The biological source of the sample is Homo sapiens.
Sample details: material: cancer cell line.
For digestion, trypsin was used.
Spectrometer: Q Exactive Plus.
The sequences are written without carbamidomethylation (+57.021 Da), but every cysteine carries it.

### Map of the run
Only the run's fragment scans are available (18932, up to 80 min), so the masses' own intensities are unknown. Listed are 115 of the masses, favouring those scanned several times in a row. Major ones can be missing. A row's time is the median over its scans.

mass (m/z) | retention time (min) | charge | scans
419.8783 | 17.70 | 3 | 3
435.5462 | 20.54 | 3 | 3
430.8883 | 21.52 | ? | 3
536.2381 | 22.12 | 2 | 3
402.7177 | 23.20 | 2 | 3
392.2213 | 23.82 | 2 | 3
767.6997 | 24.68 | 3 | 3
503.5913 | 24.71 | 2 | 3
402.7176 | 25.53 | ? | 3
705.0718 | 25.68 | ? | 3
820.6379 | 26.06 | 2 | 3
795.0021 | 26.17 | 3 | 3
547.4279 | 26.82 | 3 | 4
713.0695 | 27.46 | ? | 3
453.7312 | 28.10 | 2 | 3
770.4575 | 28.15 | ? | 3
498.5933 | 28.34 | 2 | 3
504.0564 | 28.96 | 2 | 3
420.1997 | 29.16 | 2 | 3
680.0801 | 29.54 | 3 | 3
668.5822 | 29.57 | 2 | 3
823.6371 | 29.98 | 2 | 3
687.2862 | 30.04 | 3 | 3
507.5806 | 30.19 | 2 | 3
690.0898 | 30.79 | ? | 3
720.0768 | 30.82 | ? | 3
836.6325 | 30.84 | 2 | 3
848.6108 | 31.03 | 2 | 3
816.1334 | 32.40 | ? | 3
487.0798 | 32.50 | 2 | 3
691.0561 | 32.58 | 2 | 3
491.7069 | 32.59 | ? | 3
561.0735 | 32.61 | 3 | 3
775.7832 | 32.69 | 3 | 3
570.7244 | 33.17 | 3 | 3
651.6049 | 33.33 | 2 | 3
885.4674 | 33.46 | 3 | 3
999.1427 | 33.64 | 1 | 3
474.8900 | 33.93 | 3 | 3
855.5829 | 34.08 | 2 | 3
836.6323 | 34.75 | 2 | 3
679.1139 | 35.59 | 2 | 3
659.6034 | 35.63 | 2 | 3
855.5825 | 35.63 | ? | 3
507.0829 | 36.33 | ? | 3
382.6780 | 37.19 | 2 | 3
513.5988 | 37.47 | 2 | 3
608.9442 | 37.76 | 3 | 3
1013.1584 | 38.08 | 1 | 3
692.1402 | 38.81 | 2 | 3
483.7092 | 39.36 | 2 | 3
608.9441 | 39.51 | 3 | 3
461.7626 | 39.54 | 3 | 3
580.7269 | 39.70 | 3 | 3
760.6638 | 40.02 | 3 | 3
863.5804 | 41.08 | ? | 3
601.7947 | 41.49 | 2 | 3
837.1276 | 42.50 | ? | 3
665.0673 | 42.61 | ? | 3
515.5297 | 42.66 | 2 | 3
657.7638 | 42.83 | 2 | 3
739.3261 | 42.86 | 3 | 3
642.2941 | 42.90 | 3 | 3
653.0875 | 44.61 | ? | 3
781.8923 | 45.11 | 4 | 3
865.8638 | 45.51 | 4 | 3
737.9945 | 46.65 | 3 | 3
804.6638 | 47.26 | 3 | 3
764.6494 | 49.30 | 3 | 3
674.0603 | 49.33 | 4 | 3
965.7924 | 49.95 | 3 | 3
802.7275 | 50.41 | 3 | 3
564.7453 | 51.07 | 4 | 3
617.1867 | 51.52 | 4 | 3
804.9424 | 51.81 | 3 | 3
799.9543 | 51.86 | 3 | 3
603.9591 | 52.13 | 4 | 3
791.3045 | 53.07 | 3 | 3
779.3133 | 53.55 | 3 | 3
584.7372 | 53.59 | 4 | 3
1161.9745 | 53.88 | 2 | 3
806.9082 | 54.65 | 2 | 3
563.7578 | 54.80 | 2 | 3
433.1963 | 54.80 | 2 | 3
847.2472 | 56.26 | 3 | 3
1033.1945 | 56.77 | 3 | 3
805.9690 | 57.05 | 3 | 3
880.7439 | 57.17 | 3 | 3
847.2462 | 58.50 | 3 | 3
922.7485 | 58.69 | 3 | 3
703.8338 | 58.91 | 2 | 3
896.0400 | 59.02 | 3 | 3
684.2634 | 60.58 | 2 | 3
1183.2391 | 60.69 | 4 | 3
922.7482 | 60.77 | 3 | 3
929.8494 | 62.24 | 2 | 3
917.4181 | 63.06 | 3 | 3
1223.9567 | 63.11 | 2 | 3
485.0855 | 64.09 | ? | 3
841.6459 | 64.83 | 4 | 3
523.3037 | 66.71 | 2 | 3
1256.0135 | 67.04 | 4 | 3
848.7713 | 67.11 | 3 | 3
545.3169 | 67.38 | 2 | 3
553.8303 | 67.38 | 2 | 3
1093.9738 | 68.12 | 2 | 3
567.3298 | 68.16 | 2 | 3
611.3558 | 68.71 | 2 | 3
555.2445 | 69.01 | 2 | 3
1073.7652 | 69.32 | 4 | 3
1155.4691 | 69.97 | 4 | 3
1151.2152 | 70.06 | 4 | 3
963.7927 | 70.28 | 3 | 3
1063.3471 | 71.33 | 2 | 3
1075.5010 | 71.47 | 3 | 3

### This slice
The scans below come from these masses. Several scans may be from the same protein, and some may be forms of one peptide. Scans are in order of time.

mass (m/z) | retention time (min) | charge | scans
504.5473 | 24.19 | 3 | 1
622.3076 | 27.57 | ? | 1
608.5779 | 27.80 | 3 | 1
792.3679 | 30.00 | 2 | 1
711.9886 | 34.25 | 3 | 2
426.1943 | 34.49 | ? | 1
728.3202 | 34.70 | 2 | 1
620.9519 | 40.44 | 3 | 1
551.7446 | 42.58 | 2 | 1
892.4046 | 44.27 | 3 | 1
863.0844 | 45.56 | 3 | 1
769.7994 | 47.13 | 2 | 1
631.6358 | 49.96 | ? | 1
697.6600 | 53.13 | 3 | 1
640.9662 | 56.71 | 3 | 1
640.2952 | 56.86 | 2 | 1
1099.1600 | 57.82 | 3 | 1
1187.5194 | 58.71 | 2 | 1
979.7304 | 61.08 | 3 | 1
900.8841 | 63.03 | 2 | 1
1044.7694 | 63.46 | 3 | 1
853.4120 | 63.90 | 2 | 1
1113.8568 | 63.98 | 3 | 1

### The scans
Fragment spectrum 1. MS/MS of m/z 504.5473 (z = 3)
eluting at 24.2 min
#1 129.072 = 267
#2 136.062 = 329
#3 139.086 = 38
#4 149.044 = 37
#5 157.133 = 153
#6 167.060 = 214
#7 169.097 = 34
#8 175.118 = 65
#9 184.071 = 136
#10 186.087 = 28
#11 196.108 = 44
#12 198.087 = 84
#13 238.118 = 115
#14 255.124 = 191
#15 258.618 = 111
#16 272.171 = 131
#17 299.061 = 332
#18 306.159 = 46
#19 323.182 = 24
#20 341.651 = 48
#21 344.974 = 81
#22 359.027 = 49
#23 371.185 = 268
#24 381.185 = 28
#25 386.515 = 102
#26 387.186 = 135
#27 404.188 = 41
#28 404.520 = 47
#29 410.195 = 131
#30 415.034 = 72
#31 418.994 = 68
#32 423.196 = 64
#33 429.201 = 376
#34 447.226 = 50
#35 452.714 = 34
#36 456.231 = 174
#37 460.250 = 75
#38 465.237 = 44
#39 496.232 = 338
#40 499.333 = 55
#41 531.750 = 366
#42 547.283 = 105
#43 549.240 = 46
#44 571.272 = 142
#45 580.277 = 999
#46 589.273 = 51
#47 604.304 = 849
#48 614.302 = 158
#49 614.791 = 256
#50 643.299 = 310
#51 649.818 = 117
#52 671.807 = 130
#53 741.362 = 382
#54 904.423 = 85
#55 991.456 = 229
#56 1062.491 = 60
Peak labels: 175.118 = y1 +R | 272.171 = y2 +P | 460.250 = y4 +TS | 547.283 = y5 +S | 604.304 = y6 +G | 741.362 = y7 +H | 371.185 = y7 2+ | 904.423 = y8 +Y | 452.714 = y8 2+ | 991.456 = y9 +S | 496.232 = y9 2+ | 1062.491 = y10 +A | 531.750 = y10 2+ | 580.277 = y11 2+ +P | 186.087 = b3 +AGG | 571.272 = y11-H2O 2+ | 614.791 = y12-H3PO4 2+ | 643.299 = y13-H3PO4 2+ | 671.807 = y14-H3PO4 2+ | 423.196 = b6-H3PO4 | 169.097 = internal-PA
First choice: AGGS[Phospho]PASYHGSTSPR
Match confidence: 99%
From: Isoform 2 of Epsin-2 (EPN2, O95208-2) (or a close relative)

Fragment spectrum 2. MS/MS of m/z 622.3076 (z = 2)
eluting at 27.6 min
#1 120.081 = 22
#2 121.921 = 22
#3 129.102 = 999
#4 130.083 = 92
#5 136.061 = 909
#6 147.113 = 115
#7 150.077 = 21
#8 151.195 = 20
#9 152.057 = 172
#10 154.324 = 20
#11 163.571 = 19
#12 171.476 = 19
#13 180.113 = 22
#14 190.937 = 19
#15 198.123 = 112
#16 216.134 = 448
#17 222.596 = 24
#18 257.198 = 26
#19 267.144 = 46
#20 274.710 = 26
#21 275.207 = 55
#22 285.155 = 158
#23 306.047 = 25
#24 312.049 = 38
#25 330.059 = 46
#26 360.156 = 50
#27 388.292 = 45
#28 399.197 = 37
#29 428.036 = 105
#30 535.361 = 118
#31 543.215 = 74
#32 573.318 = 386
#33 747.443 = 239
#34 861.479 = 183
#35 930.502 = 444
Peak labels: 147.113 = y1 +K | 275.207 = y2 +K | 388.292 = y3 +L | 535.361 = y4 +F | 747.443 = y6 +PD | 861.479 = y7 +N | 216.134 = b2 +SK | 129.102 = y1-H2O | 257.198 = y2-H2O | 930.502 = y8-H3PO4 | 198.123 = b2-H2O | 285.155 = b3-H3PO4 | 399.197 = b4-H3PO4 | 573.318 = precursor-H3PO4 2+ | 360.156 = internal-PDF | 120.081 = imm. F
First choice: SKS[Phospho]NPDFLKK
Match confidence: 98%
From: Myosin phosphatase Rho-interacting protein (MPRIP, Q6WCQ1)

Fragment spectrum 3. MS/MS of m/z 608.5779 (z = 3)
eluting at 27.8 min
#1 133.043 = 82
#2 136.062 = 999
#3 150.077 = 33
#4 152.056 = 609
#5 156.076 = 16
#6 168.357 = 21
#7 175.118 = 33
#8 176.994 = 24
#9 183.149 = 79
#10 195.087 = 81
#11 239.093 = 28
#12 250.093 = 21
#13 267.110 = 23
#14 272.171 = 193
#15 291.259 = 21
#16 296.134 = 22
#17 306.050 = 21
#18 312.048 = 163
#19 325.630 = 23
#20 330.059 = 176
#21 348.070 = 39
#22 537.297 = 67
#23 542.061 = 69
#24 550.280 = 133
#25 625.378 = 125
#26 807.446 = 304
Peak labels: 175.118 = y1 +R | 272.171 = y2 +P | 195.087 = b2 +GH | 296.134 = b3 +T | 807.446 = y7-H3PO4 | 133.043 = imm. C(cam)
First choice: GHTESCSCPLQQS[Phospho]PR
Match confidence: 90%
From: cGMP-specific 3',5'-cyclic phosphodiesterase (PDE5A, O76074)

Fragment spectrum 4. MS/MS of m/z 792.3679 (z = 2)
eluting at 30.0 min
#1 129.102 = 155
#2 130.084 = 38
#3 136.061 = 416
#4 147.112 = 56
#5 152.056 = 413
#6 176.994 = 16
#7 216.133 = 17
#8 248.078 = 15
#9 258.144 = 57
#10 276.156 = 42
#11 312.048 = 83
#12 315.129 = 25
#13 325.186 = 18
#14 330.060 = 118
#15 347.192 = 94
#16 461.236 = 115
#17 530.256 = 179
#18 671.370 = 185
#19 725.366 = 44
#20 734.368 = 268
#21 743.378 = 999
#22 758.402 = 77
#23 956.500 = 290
Peak labels: 147.112 = y1 +K | 276.156 = y2 +E | 347.192 = y3 +A | 671.370 = y6 +PLN | 758.402 = y7 +S | 956.500 = y9 +PT | 216.133 = b2 +KS | 461.236 = b5 +STG | 129.102 = y1-H2O | 130.084 = y1-NH3 | 258.144 = y2-H2O | 530.256 = b6-H3PO4 | 743.378 = precursor-H3PO4 2+ | 315.129 = internal-NAE | 325.186 = internal-PLN
First choice: KSSTGS[Phospho]PTSPLNAEK
Match confidence: 70%
Alternative assignments: KSS[Phospho]TGSPTSPLNAEK, 20%; KSST[Phospho]GSPTSPLNAEK, 10%
The site of the modification is ambiguous.
From: Myosin light chain kinase, smooth muscle (MYLK, Q15746)

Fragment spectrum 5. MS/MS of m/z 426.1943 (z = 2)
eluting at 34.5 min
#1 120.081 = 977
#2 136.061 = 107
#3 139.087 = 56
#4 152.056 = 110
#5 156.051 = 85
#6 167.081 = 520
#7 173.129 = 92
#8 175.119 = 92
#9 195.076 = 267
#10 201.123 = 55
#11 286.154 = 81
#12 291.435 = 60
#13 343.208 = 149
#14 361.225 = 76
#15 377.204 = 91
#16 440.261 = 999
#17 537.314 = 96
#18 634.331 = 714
Peak labels: 175.119 = y1 +R | 343.208 = y3 +PA | 440.261 = y4 +P | 537.314 = y5 +P | 377.204 = precursor-H3PO4 2+ | 120.081 = imm. F
First choice: FS[Phospho]PPPAR
Match confidence: 99%
From: Homeobox protein MSX-1 (MSX1, P28360)

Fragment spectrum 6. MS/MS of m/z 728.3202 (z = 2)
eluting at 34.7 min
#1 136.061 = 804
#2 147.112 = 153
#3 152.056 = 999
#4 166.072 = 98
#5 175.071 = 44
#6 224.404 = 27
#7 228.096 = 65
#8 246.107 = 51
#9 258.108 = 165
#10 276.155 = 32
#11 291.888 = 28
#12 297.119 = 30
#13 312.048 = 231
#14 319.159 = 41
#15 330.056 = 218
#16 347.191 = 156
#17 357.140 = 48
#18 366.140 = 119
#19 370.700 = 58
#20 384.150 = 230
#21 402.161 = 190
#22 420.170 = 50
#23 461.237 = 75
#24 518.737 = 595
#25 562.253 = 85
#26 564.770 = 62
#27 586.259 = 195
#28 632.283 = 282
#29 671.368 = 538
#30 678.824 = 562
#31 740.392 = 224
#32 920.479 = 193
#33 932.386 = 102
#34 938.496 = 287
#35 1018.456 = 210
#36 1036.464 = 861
Peak labels: 147.112 = y1 +K | 276.155 = y2 +E | 347.191 = y3 +A | 461.237 = y4 +N | 671.368 = y6 +PL | 1036.464 = y9 +PTS[Phospho] | 518.737 = y9 2+ | 562.253 = y10 2+ +S | 175.071 = b2 +SS | 420.170 = b5 +TGS | 740.392 = y7-H3PO4 | 370.700 = y7-H3PO4 2+ | 938.496 = y9-H3PO4 | 1018.456 = y9-H2O | 632.283 = y12-H2O 2+ | 258.108 = b3-H2O | 402.161 = b5-H2O | 228.096 = internal-STG-H2O | 246.107 = internal-STG
First choice: SSTGSPTS[Phospho]PLNAEK
Match confidence: 99%
From: Myosin light chain kinase, smooth muscle (MYLK, Q15746)

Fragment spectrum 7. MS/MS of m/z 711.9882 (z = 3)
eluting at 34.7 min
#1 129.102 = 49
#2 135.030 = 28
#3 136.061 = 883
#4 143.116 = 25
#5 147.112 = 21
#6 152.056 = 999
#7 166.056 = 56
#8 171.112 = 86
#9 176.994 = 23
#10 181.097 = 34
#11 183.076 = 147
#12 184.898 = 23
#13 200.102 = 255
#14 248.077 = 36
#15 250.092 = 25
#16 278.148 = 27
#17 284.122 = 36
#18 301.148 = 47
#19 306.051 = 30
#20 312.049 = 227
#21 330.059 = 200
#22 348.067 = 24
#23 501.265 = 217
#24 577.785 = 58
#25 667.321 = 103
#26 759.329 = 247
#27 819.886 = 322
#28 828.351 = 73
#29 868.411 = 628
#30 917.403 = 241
Peak labels: no ion series assigned
First choice: no reliable match

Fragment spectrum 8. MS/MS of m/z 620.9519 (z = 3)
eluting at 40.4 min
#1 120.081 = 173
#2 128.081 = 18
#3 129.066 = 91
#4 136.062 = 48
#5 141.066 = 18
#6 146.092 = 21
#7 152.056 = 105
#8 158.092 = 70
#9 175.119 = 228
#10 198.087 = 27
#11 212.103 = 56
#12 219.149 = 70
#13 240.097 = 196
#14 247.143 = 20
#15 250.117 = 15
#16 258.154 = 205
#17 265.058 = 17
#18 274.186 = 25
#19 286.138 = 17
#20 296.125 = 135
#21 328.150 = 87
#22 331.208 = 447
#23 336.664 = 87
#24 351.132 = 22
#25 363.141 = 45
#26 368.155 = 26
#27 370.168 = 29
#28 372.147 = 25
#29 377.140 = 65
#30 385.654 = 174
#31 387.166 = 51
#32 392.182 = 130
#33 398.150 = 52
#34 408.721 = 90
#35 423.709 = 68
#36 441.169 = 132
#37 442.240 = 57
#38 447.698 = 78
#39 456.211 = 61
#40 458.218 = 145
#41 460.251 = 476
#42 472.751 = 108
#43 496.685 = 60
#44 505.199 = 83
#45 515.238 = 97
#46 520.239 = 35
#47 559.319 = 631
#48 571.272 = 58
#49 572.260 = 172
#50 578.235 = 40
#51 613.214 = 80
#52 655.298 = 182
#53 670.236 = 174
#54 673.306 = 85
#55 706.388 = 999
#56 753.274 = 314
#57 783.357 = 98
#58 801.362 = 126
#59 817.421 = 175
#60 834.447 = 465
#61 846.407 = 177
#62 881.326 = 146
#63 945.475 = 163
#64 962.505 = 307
Peak labels: 175.119 = y1 +R | 274.186 = y2 +V | 331.208 = y3 +G | 460.251 = y4 +E | 559.319 = y5 +V | 706.388 = y6 +F | 834.447 = y7 +Q | 962.505 = y8 +Q | 258.154 = b2 +RT | 613.214 = b5 +S[Phospho]MG | 670.236 = b6 +G | 578.235 = b10 2+ | 158.092 = y1-NH3 | 442.240 = y4-H2O | 817.421 = y7-NH3 | 408.721 = y7-H2O 2+ | 945.475 = y8-NH3 | 472.751 = y8-H2O 2+ | 458.218 = b4-H3PO4 | 515.238 = b5-H3PO4 | 572.260 = b6-H3PO4 | 673.306 = b7-H3PO4 | 753.274 = b7-H2O | 377.140 = b7-H2O 2+ | 801.362 = b8-H3PO4 | 881.326 = b8-H2O | 441.169 = b8-H2O 2+ | 505.199 = b9-H2O 2+ | 219.149 = internal-FV-CO | 247.143 = internal-FV | 286.138 = internal-VEG | 120.081 = imm. F
First choice: RTS[Phospho]MGGTQQQFVEGVR
Match confidence: 85%
Alternative assignments: RT[Phospho]SMGGTQQQFVEGVR, 10%
The site of the modification is ambiguous.
From: Catenin beta-1 (CTNNB1, P35222)

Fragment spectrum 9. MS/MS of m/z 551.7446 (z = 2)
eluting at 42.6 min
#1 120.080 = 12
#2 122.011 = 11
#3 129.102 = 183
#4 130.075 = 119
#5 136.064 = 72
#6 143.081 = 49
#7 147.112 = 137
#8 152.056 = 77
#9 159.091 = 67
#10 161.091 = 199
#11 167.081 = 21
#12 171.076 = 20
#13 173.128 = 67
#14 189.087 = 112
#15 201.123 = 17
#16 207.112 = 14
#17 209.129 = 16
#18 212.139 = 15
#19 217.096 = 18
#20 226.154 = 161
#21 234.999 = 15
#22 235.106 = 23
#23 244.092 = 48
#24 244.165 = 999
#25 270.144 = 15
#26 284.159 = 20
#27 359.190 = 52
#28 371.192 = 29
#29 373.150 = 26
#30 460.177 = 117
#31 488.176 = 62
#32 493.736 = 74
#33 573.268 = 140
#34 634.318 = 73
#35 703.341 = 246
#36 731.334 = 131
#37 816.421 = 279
Peak labels: 147.112 = y1 +K | 244.165 = y2 +P | 359.190 = y3 +D | 634.318 = y5 +FQ | 189.087 = b2 +TS | 129.102 = y1-H2O | 226.154 = y2-H2O | 703.341 = y6-H3PO4 | 816.421 = y7-H3PO4 | 171.076 = b2-H2O | 284.159 = b3-H2O | 371.192 = b4-H3PO4 | 161.091 = a2 | 173.128 = internal-SL-CO | 201.123 = internal-SL | 244.092 = internal-QD | 120.080 = imm. F
First choice: TSLS[Phospho]FQDPK
Match confidence: 99%
From: Nestin (NES, P48681)

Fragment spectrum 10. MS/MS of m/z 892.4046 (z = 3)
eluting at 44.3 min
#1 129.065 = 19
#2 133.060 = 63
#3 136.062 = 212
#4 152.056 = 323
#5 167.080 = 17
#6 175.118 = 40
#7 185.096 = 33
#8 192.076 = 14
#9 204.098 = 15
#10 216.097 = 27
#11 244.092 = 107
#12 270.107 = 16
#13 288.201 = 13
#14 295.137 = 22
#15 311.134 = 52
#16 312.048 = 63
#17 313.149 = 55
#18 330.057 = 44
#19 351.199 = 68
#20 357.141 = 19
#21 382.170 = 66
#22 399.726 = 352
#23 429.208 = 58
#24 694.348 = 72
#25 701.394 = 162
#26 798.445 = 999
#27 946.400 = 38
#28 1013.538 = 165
Peak labels: 175.118 = y1 +R | 288.201 = y2 +L | 701.394 = y7 | 351.199 = y7 2+ | 798.445 = y8 +P | 399.726 = y8 2+ | 1013.538 = y10 +SQ | 244.092 = b2 +DQ | 216.097 = a2 | 313.149 = a3 | 270.107 = internal-PDG | 357.141 = internal-PDGS
First choice: DQPDGSSLSPAQS[Phospho]PSQSQPPAASSLR
Match confidence: 25%
Alternative assignments: DQPDGSSLS[Phospho]PAQSPSQSQPPAASSLR, 20%; DQPDGSS[Phospho]LSPAQSPSQSQPPAASSLR, 5%
The site of the modification is ambiguous.
From: Myosin phosphatase Rho-interacting protein (MPRIP, Q6WCQ1), if the peptide is right

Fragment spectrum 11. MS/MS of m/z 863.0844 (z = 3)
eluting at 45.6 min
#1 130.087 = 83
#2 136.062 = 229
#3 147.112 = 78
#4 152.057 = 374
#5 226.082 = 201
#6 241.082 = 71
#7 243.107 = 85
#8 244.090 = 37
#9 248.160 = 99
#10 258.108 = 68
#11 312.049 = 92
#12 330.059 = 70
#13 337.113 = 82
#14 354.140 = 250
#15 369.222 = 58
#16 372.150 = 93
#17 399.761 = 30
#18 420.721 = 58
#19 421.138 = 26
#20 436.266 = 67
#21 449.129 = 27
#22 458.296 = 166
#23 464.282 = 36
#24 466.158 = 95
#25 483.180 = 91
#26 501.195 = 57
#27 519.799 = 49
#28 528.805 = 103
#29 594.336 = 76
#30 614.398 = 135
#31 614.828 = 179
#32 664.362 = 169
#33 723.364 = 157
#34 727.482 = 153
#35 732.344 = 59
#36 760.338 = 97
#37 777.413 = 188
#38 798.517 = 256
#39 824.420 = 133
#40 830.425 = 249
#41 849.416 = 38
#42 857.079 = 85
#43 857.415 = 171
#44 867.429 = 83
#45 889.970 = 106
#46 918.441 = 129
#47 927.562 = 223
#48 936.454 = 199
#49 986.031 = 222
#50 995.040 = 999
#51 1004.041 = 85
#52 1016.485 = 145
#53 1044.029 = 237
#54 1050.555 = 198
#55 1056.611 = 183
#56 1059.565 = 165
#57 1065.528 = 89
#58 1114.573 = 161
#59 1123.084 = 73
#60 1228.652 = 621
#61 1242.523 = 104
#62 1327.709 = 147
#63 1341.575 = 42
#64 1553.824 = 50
Peak labels: 147.112 = y1 +K | 248.160 = y2 +T | 458.296 = y4 +PL | 614.398 = y5 +R | 727.482 = y6 +L | 798.517 = y7 +A | 399.761 = y7 2+ | 927.562 = y8 +E | 464.282 = y8 2+ | 1056.611 = y9 +E | 528.805 = y9 2+ | 1228.652 = y11 +GD | 614.828 = y11 2+ | 1327.709 = y12 +V | 664.362 = y12 2+ | 1553.824 = y14 +PE | 777.413 = y14 2+ | 1044.029 = y18 2+ | 244.090 = b2 +EN | 372.150 = b3 +Q | 501.195 = b4 +E | 867.429 = b7 +PLR | 130.087 = y1-NH3 | 519.799 = y9-H2O 2+ | 889.970 = y16-H3PO4 2+ | 995.040 = y18-H3PO4 2+ | 1059.565 = y19-H3PO4 2+ | 226.082 = b2-H2O | 354.140 = b3-H2O | 483.180 = b4-H2O | 849.416 = b7-H2O | 936.454 = b8-H3PO4 | 1242.523 = b10-H2O | 1341.575 = b11-H2O | 1016.485 = b18-H3PO4 2+ | 830.425 = precursor-H3PO4 3+ | 857.079 = precursor-H2O 3+ | 857.415 = precursor-NH3 3+ | 243.107 = internal-NQ | 258.108 = internal-QE | 760.338 = internal-PLRS[Phospho]PE
First choice: ENQEPLRS[Phospho]PEVGDEEALRPLTK
Match confidence: 99%
From: Nestin (NES, P48681)

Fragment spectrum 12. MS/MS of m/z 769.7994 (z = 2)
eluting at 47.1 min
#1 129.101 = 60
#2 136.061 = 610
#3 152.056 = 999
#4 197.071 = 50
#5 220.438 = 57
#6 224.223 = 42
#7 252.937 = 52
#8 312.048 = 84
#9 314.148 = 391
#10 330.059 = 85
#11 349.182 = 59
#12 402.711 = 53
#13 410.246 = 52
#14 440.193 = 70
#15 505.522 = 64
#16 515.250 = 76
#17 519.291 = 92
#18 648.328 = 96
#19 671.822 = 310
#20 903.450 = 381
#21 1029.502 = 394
Peak labels: 349.182 = y3 +SSR | 519.291 = y5 +AV | 648.328 = y6 +E | 903.450 = y9 +PSA | 1029.502 = y11-H3PO4 | 515.250 = y11-H3PO4 2+ | 314.148 = b3-H3PO4
First choice: S[Phospho]PFGS[Phospho]PSAEAVSSR
Match confidence: 90%
From: GRB2-associated and regulator of MAPK protein 1 (GAREM1, Q9H706)

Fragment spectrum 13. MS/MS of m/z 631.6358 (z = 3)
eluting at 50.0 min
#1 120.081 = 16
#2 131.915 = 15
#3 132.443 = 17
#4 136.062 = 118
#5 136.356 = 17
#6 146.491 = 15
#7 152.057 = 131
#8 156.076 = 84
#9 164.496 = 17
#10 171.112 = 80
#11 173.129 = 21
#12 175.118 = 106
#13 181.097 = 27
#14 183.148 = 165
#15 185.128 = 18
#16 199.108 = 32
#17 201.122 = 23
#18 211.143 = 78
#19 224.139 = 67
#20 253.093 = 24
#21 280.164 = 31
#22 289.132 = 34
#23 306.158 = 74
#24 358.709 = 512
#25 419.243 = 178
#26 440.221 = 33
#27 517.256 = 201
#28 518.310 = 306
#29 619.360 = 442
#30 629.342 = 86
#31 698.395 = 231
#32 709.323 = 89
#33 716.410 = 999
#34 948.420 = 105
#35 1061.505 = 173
Peak labels: 175.118 = y1 +R | 306.158 = y2 +M | 419.243 = y3 +I | 518.310 = y4 +V | 619.360 = y5 +T | 716.410 = y6 +P | 358.709 = y6 2+ | 709.323 = b7 | 289.132 = y2-NH3 | 698.395 = y6-H2O | 171.112 = internal-PT-CO | 173.129 = internal-SL-CO | 181.097 = internal-PT-H2O | 183.148 = internal-LP-CO | 199.108 = internal-PT | 201.122 = internal-SL | 211.143 = internal-LP | 253.093 = internal-HD
First choice: GSLQAHDTS[Phospho]SLPTVIMR
Match confidence: 40%
Alternative assignments: GSLQAHDTSS[Phospho]LPTVIMR, 35%; GSLQAHDT[Phospho]SSLPTVIMR, 15%
The site of the modification is ambiguous.
From: A-kinase anchor protein 13 (AKAP13, Q12802)

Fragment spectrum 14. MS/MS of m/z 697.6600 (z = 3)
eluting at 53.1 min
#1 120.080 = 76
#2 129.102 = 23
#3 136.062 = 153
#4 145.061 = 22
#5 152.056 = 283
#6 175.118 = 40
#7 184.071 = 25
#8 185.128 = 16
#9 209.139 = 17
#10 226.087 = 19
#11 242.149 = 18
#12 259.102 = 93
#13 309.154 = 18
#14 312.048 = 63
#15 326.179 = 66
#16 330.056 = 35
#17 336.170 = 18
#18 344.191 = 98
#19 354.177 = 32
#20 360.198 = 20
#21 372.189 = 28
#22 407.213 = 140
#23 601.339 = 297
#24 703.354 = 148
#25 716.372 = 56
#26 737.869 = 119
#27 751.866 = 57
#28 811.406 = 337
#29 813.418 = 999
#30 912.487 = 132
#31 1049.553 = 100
Peak labels: 175.118 = y1 +R | 360.198 = y3 +GQ | 601.339 = y6 +GAL | 716.372 = y7 +D | 813.418 = y8 +P | 407.213 = y8 2+ | 912.487 = y9 +V | 1049.553 = y10 +H | 703.354 = y14 2+ | 145.061 = b2 +GS | 259.102 = b4 +GG | 372.189 = b5 +L | 737.869 = y15-H3PO4 2+ | 811.406 = y16-H3PO4 2+ | 184.071 = b3-H2O | 354.177 = b5-H2O | 344.191 = a5 | 185.128 = internal-AL | 242.149 = internal-GAL | 120.080 = imm. F
First choice: GSGGLFS[Phospho]PSTAHVPDGALGQR
Match confidence: 98%
From: 182 kDa tankyrase-1-binding protein (TNKS1BP1, Q9C0C2)

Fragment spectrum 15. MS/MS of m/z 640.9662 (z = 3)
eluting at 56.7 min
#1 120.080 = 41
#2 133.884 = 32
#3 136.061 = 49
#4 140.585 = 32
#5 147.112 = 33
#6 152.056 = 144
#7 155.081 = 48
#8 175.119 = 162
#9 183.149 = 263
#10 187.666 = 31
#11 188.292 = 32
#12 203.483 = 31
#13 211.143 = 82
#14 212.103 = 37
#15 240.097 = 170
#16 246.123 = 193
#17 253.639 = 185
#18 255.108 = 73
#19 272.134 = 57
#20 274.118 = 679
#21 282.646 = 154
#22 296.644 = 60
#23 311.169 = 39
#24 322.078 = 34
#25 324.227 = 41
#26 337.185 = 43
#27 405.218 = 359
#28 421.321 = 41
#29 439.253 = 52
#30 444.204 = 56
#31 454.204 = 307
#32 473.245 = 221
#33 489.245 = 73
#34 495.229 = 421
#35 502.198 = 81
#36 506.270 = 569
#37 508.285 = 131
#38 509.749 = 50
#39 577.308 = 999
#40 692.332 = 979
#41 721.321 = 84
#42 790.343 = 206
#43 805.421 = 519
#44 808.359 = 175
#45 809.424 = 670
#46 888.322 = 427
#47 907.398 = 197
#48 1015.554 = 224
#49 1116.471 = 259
Peak labels: 175.119 = y1 +R | 506.270 = y4 +PFS | 253.639 = y4 2+ | 577.308 = y5 +A | 692.332 = y6 +D | 805.421 = y7 +L | 1015.554 = y9 +PL | 508.285 = y9 2+ | 272.134 = b2 +DR | 502.198 = b9 2+ | 1116.471 = b10 +L | 489.245 = y4-NH3 | 255.108 = b2-NH3 | 495.229 = b5-H3PO4 | 296.644 = b6-H3PO4 2+ | 721.321 = b7-H3PO4 | 808.359 = b8-H3PO4 | 888.322 = b8-H2O | 509.749 = b10-H3PO4 2+ | 155.081 = internal-PG | 183.149 = internal-PL-CO | 211.143 = internal-PL | 322.078 = internal-PGS[Phospho] | 324.227 = internal-PLL | 439.253 = internal-PLLD | 120.080 = imm. F
First choice: DRPGS[Phospho]PESPLLDAPFSR
Match confidence: 99%
From: Protein Shroom3 (SHROOM3, Q8TF72)

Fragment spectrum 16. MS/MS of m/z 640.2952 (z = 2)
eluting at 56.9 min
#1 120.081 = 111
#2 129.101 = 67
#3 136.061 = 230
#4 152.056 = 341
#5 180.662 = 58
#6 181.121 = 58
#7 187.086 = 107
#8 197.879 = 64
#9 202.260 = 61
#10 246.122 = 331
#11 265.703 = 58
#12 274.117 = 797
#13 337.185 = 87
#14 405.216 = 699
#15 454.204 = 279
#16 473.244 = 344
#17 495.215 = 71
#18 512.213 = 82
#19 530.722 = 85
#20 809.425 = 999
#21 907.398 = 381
Peak labels: 473.244 = y5 | 907.398 = y9 | 454.204 = y9 2+ | 274.117 = b2 +SW | 809.425 = y9-H3PO4 | 405.216 = y9-H3PO4 2+ | 246.122 = a2
First choice: SWVPGLS[Phospho]PGGSR
Match confidence: 85%
From: NHS-like protein 3 (NHSL3, Q9P206)

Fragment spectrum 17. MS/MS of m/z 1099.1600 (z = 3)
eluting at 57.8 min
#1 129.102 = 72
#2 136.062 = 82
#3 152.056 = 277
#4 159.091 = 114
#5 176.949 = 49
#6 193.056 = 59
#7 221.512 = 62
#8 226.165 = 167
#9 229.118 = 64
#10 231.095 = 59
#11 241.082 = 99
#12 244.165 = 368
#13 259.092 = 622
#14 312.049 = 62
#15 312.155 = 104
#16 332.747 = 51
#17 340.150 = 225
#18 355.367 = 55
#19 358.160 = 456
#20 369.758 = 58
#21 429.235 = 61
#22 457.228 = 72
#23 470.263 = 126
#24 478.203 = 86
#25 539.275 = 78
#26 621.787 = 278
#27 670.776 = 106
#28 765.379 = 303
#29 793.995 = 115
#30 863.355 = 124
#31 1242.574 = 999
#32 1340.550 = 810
Peak labels: 244.165 = y2 +PK | 470.263 = y4 +PE | 863.355 = y7 +PES[Phospho] | 1340.550 = y12 | 670.776 = y12 2+ | 259.092 = b2 +EE | 358.160 = b3 +V | 457.228 = b4 +V | 129.102 = y1-H2O | 539.275 = y5-H3PO4 | 765.379 = y7-H3PO4 | 1242.574 = y12-H3PO4 | 621.787 = y12-H3PO4 2+ | 241.082 = b2-H2O | 340.150 = b3-H2O | 231.095 = a2 | 429.235 = a4 | 229.118 = internal-EV | 478.203 = internal-PGEGH | 159.091 = imm. W
First choice: EEVVEQGELNATEEVWIPGEGHPES[Phospho]PEPK
Match confidence: 90%
From: Nestin (NES, P48681)

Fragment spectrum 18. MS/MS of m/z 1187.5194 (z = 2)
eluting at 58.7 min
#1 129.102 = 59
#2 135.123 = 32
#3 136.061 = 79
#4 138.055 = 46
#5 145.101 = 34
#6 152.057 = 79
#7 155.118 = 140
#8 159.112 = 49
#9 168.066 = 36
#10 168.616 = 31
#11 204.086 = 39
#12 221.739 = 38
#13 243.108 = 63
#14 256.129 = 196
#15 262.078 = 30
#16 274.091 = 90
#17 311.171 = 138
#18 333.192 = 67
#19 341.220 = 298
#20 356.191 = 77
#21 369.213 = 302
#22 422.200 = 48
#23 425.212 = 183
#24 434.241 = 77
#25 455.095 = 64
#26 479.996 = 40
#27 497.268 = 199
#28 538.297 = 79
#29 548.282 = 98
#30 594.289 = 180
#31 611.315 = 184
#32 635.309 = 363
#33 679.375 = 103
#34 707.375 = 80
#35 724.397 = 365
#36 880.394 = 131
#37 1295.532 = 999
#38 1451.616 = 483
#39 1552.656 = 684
Peak labels: 333.192 = y2 +WK | 434.241 = y3 +T | 548.282 = y4 +N | 635.309 = y5 +S | 880.394 = y7 +NM | 1295.532 = y11 | 1451.616 = y13 +GV | 1552.656 = y14 +T | 129.102 = y1-H2O | 256.129 = b3-H3PO4 | 369.213 = b4-H3PO4 | 497.268 = b5-H3PO4 | 611.315 = b6-H3PO4 | 724.397 = b7-H3PO4 | 159.112 = a2 | 243.108 = internal-QN | 356.191 = internal-IQN
First choice: SVS[Phospho]IQNITGVGNDENMSNTWK
Match confidence: 55%
Alternative assignments: S[Phospho]VSIQNITGVGNDENMSNTWK, 45%
The site of the modification is ambiguous.
From: A-kinase anchor protein 13 (AKAP13, Q12802)

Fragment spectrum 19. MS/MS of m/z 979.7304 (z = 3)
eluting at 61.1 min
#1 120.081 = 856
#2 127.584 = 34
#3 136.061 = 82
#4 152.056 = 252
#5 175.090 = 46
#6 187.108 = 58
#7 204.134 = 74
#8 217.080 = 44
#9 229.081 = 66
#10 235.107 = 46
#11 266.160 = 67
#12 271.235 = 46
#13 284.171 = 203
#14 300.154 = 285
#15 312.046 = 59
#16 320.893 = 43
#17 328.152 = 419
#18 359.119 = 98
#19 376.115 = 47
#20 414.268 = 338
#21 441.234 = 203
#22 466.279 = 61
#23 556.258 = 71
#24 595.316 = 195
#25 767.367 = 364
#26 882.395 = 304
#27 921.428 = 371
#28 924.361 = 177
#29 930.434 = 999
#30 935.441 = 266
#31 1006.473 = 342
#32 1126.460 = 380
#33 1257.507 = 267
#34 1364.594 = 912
Peak labels: 284.171 = y2 +HK | 229.081 = b2 +[Acetyl]-AD | 328.152 = b3 +V | 441.234 = b4 +L | 556.258 = b5 +D | 935.441 = b8 +LHE | 1006.473 = b9 +A | 1364.594 = b13 | 266.160 = y2-H2O | 466.279 = y4-H3PO4 | 595.316 = y5-H3PO4 | 767.367 = y7-H3PO4 | 882.395 = y8-H3PO4 | 1126.460 = y10-H3PO4 | 1257.507 = y11-H3PO4 | 300.154 = a3 | 359.119 = internal-GGED | 376.115 = internal-MDE | 120.081 = imm. F
First choice: [Acetyl]-ADVLDLHEAGGEDFAMDEDGDES[Phospho]IHK
Match confidence: 99%
From: RNA-binding protein 8A (RBM8A, Q9Y5S9)

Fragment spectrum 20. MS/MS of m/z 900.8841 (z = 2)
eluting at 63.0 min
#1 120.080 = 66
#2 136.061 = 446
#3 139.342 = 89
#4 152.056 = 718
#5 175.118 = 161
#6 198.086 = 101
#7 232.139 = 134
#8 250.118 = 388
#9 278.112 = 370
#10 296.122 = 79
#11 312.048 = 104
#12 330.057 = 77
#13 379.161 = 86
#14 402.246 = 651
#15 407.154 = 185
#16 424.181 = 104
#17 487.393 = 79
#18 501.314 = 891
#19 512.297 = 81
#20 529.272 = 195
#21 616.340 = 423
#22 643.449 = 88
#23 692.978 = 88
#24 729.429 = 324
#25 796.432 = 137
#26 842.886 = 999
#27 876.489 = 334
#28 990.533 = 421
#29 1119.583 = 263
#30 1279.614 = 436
Peak labels: 175.118 = y1 +R | 232.139 = y2 +G | 402.246 = y4 +GL | 501.314 = y5 +V | 616.340 = y6 +D | 729.429 = y7 +L | 876.489 = y8 +F | 990.533 = y9 +N | 1119.583 = y10 +E | 1279.614 = y11 +C | 198.086 = b2-H3PO4 | 424.181 = b4-H3PO4 | 120.080 = imm. F
First choice: QS[Phospho]PECENFLDVGLGR
Match confidence: 99%
From: A-kinase anchor protein 13 (AKAP13, Q12802)

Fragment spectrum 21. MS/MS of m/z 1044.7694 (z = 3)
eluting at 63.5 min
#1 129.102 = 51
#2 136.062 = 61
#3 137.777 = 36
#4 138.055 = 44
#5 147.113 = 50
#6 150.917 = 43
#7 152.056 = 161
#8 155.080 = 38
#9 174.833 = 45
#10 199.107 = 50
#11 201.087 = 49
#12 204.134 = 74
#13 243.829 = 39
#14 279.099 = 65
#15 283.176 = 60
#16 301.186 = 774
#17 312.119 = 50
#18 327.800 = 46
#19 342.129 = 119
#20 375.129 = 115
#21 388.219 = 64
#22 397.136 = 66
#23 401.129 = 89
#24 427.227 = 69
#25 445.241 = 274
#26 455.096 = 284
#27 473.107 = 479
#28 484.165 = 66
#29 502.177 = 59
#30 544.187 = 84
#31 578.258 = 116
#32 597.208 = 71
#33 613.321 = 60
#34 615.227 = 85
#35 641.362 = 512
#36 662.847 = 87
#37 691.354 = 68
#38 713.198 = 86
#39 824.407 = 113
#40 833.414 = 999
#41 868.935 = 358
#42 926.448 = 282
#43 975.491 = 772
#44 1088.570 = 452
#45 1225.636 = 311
Peak labels: 147.113 = y1 +K | 204.134 = y2 +G | 301.186 = y3 +P | 388.219 = y4 +S | 445.241 = y5 +G | 641.362 = y7 +PV | 975.491 = y11 | 1088.570 = y12 +L | 1225.636 = y13 +H | 613.321 = y13 2+ | 662.847 = y14 2+ +V | 833.414 = y17 2+ +PED | 868.935 = y18 2+ +A | 926.448 = y19 2+ +D | 201.087 = b2 +[Acetyl]-AS | 713.198 = b6 | 129.102 = y1-H2O | 283.176 = y3-H2O | 427.227 = y5-H2O | 824.407 = y17-H2O 2+ | 312.119 = b3-H2O | 615.227 = b6-H3PO4 | 155.080 = internal-PG | 279.099 = internal-YD | 342.129 = internal-PED | 578.258 = internal-PEDVH
First choice: [Acetyl]-ASES[Phospho]DTEEFYDAPEDVHLGGGYPVGSPGK
Match confidence: 60%
Alternative assignments: [Acetyl]-ASESDT[Phospho]EEFYDAPEDVHLGGGYPVGSPGK, 25%; [Acetyl]-AS[Phospho]ESDTEEFYDAPEDVHLGGGYPVGSPGK, 10%
The site of the modification is ambiguous.
From: WD repeat-containing protein 44 (WDR44, Q5JSH3)

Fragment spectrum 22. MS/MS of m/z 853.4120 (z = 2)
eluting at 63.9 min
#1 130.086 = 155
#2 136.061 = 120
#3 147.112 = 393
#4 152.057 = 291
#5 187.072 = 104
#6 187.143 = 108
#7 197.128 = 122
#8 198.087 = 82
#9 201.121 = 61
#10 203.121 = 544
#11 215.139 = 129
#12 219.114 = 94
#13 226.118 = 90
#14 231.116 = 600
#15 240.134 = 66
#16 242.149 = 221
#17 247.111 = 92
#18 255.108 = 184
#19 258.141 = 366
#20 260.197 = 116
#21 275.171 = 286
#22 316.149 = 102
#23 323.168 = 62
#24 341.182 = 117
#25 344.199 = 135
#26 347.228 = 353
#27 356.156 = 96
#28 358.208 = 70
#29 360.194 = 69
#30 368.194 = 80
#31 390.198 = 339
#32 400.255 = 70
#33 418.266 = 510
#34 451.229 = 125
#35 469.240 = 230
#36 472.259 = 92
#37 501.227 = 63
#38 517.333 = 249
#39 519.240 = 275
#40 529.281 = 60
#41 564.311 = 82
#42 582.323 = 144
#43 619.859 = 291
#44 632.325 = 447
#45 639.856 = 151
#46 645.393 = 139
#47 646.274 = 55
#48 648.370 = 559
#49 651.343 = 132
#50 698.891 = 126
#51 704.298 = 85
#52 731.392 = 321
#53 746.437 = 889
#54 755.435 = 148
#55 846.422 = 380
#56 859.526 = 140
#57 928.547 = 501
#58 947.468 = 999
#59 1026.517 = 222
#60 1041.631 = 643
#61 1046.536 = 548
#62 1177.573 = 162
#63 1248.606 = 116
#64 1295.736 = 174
Peak labels: 147.112 = y1 +K | 260.197 = y2 +I | 347.228 = y3 +S | 418.266 = y4 +A | 517.333 = y5 +V | 645.393 = y6 +Q | 746.437 = y7 +T | 859.526 = y8 +I | 1026.517 = y9 +S[Phospho] | 215.139 = b2 +LT | 130.086 = y1-NH3 | 400.255 = y4-H2O | 928.547 = y9-H3PO4 | 1041.631 = y10-H3PO4 | 197.128 = b2-H2O | 341.182 = b4-H3PO4 | 469.240 = b5-H3PO4 | 582.323 = b6-H3PO4 | 187.143 = a2
First choice: LTGS[Phospho]QLS[Phospho]ITQVASIK
Match confidence: 95%
Alternative assignments: LT[Phospho]GSQLS[Phospho]ITQVASIK, 5%
The site of the modification is ambiguous.
From: Ras GTPase-activating protein nGAP (RASAL2, Q9UJF2)

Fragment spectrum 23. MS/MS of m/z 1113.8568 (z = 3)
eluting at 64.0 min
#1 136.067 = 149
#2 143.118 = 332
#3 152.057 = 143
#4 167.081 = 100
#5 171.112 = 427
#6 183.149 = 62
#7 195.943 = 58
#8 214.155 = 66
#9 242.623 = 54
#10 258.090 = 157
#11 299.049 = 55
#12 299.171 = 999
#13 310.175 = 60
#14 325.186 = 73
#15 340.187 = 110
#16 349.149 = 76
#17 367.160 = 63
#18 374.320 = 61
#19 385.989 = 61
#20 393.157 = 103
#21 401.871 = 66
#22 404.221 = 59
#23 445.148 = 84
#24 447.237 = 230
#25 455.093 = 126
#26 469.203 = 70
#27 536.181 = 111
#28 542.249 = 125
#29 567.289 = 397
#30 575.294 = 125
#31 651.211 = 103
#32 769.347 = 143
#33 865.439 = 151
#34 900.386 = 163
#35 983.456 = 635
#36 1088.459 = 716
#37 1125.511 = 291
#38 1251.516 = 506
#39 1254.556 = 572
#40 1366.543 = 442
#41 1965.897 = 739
Peak labels: 310.175 = y2 +YK | 447.237 = y3 +H | 575.294 = y4 +Q | 1125.511 = y8 | 1254.556 = y9 +E | 1965.897 = y16 | 983.456 = y16 2+ | 171.112 = b2 +GL | 299.171 = b3 +Q | 143.118 = a2 | 340.187 = internal-PLE | 542.249 = internal-PLESD
First choice: GLQLPS[Phospho]PTATSQLPLESDAVECLNYQHYK
Match confidence: 70%
Alternative assignments: GLQLPSPTATS[Phospho]QLPLESDAVECLNYQHYK, 10%; GLQLPSPT[Phospho]ATSQLPLESDAVECLNYQHYK, 5%; GLQLPSPTAT[Phospho]SQLPLESDAVECLNYQHYK, 5%
The site of the modification is ambiguous.
From: Heterogeneous nuclear ribonucleoprotein K (HNRNPK, P61978)

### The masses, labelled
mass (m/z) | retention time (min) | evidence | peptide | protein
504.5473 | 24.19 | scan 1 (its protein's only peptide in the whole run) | AGGS[Phospho]PASYHGSTSPR | EPN2 (or a close relative) (rests on one peptide)
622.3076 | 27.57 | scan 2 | SKS[Phospho]NPDFLKK | MPRIP
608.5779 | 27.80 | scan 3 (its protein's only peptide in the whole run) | GHTESCSCPLQQS[Phospho]PR | PDE5A (rests on one peptide)
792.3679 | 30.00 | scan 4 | KSSTGS[Phospho]PTSPLNAEK (site uncertain) | MYLK
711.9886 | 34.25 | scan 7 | unknown | -
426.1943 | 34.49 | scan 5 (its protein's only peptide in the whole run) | FS[Phospho]PPPAR | MSX1 (rests on one peptide)
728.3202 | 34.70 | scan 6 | SSTGSPTS[Phospho]PLNAEK | MYLK
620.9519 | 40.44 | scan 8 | RTS[Phospho]MGGTQQQFVEGVR (site uncertain) | CTNNB1
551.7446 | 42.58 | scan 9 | TSLS[Phospho]FQDPK | NES
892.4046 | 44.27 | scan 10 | DQPDGSSLSPAQS[Phospho]PSQSQPPAASSLR (only a guess) | MPRIP, if the peptide is right
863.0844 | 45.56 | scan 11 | ENQEPLRS[Phospho]PEVGDEEALRPLTK | NES
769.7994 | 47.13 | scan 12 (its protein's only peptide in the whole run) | S[Phospho]PFGS[Phospho]PSAEAVSSR | GAREM1 (rests on one peptide)
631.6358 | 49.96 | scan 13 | GSLQAHDTS[Phospho]SLPTVIMR (site uncertain) | AKAP13
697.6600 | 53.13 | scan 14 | GSGGLFS[Phospho]PSTAHVPDGALGQR | TNKS1BP1
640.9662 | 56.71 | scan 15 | DRPGS[Phospho]PESPLLDAPFSR | SHROOM3
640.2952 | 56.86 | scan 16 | SWVPGLS[Phospho]PGGSR | NHSL3
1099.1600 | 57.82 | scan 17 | EEVVEQGELNATEEVWIPGEGHPES[Phospho]PEPK | NES
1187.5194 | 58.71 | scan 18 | SVS[Phospho]IQNITGVGNDENMSNTWK (site uncertain) | AKAP13
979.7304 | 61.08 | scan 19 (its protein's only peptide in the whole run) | [Acetyl]-ADVLDLHEAGGEDFAMDEDGDES[Phospho]IHK | RBM8A (rests on one peptide)
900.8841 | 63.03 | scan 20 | QS[Phospho]PECENFLDVGLGR | AKAP13
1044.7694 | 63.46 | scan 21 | [Acetyl]-ASES[Phospho]DTEEFYDAPEDVHLGGGYPVGSPGK (site uncertain) | WDR44
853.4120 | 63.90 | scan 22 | LTGS[Phospho]QLS[Phospho]ITQVASIK (site uncertain) | RASAL2
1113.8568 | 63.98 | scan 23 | GLQLPS[Phospho]PTATSQLPLESDAVECLNYQHYK (site uncertain) | HNRNPK

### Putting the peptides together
- Scans 4 and 6: 2 peptides of Myosin light chain kinase, smooth muscle (MYLK, Q15746). These scans cover residues 1771-1785 of its 1914 residues.
- Scans 9, 11 and 17: 3 peptides of Nestin (NES, P48681). These scans cover residues 322-330, 673-694 and 992-1020 of its 1621 residues.
- Scans 13, 18 and 20: 3 peptides of A-kinase anchor protein 13 (AKAP13, Q12802). These scans cover residues 1410-1424, 1848-1864 and 1904-1924 of its 2813 residues.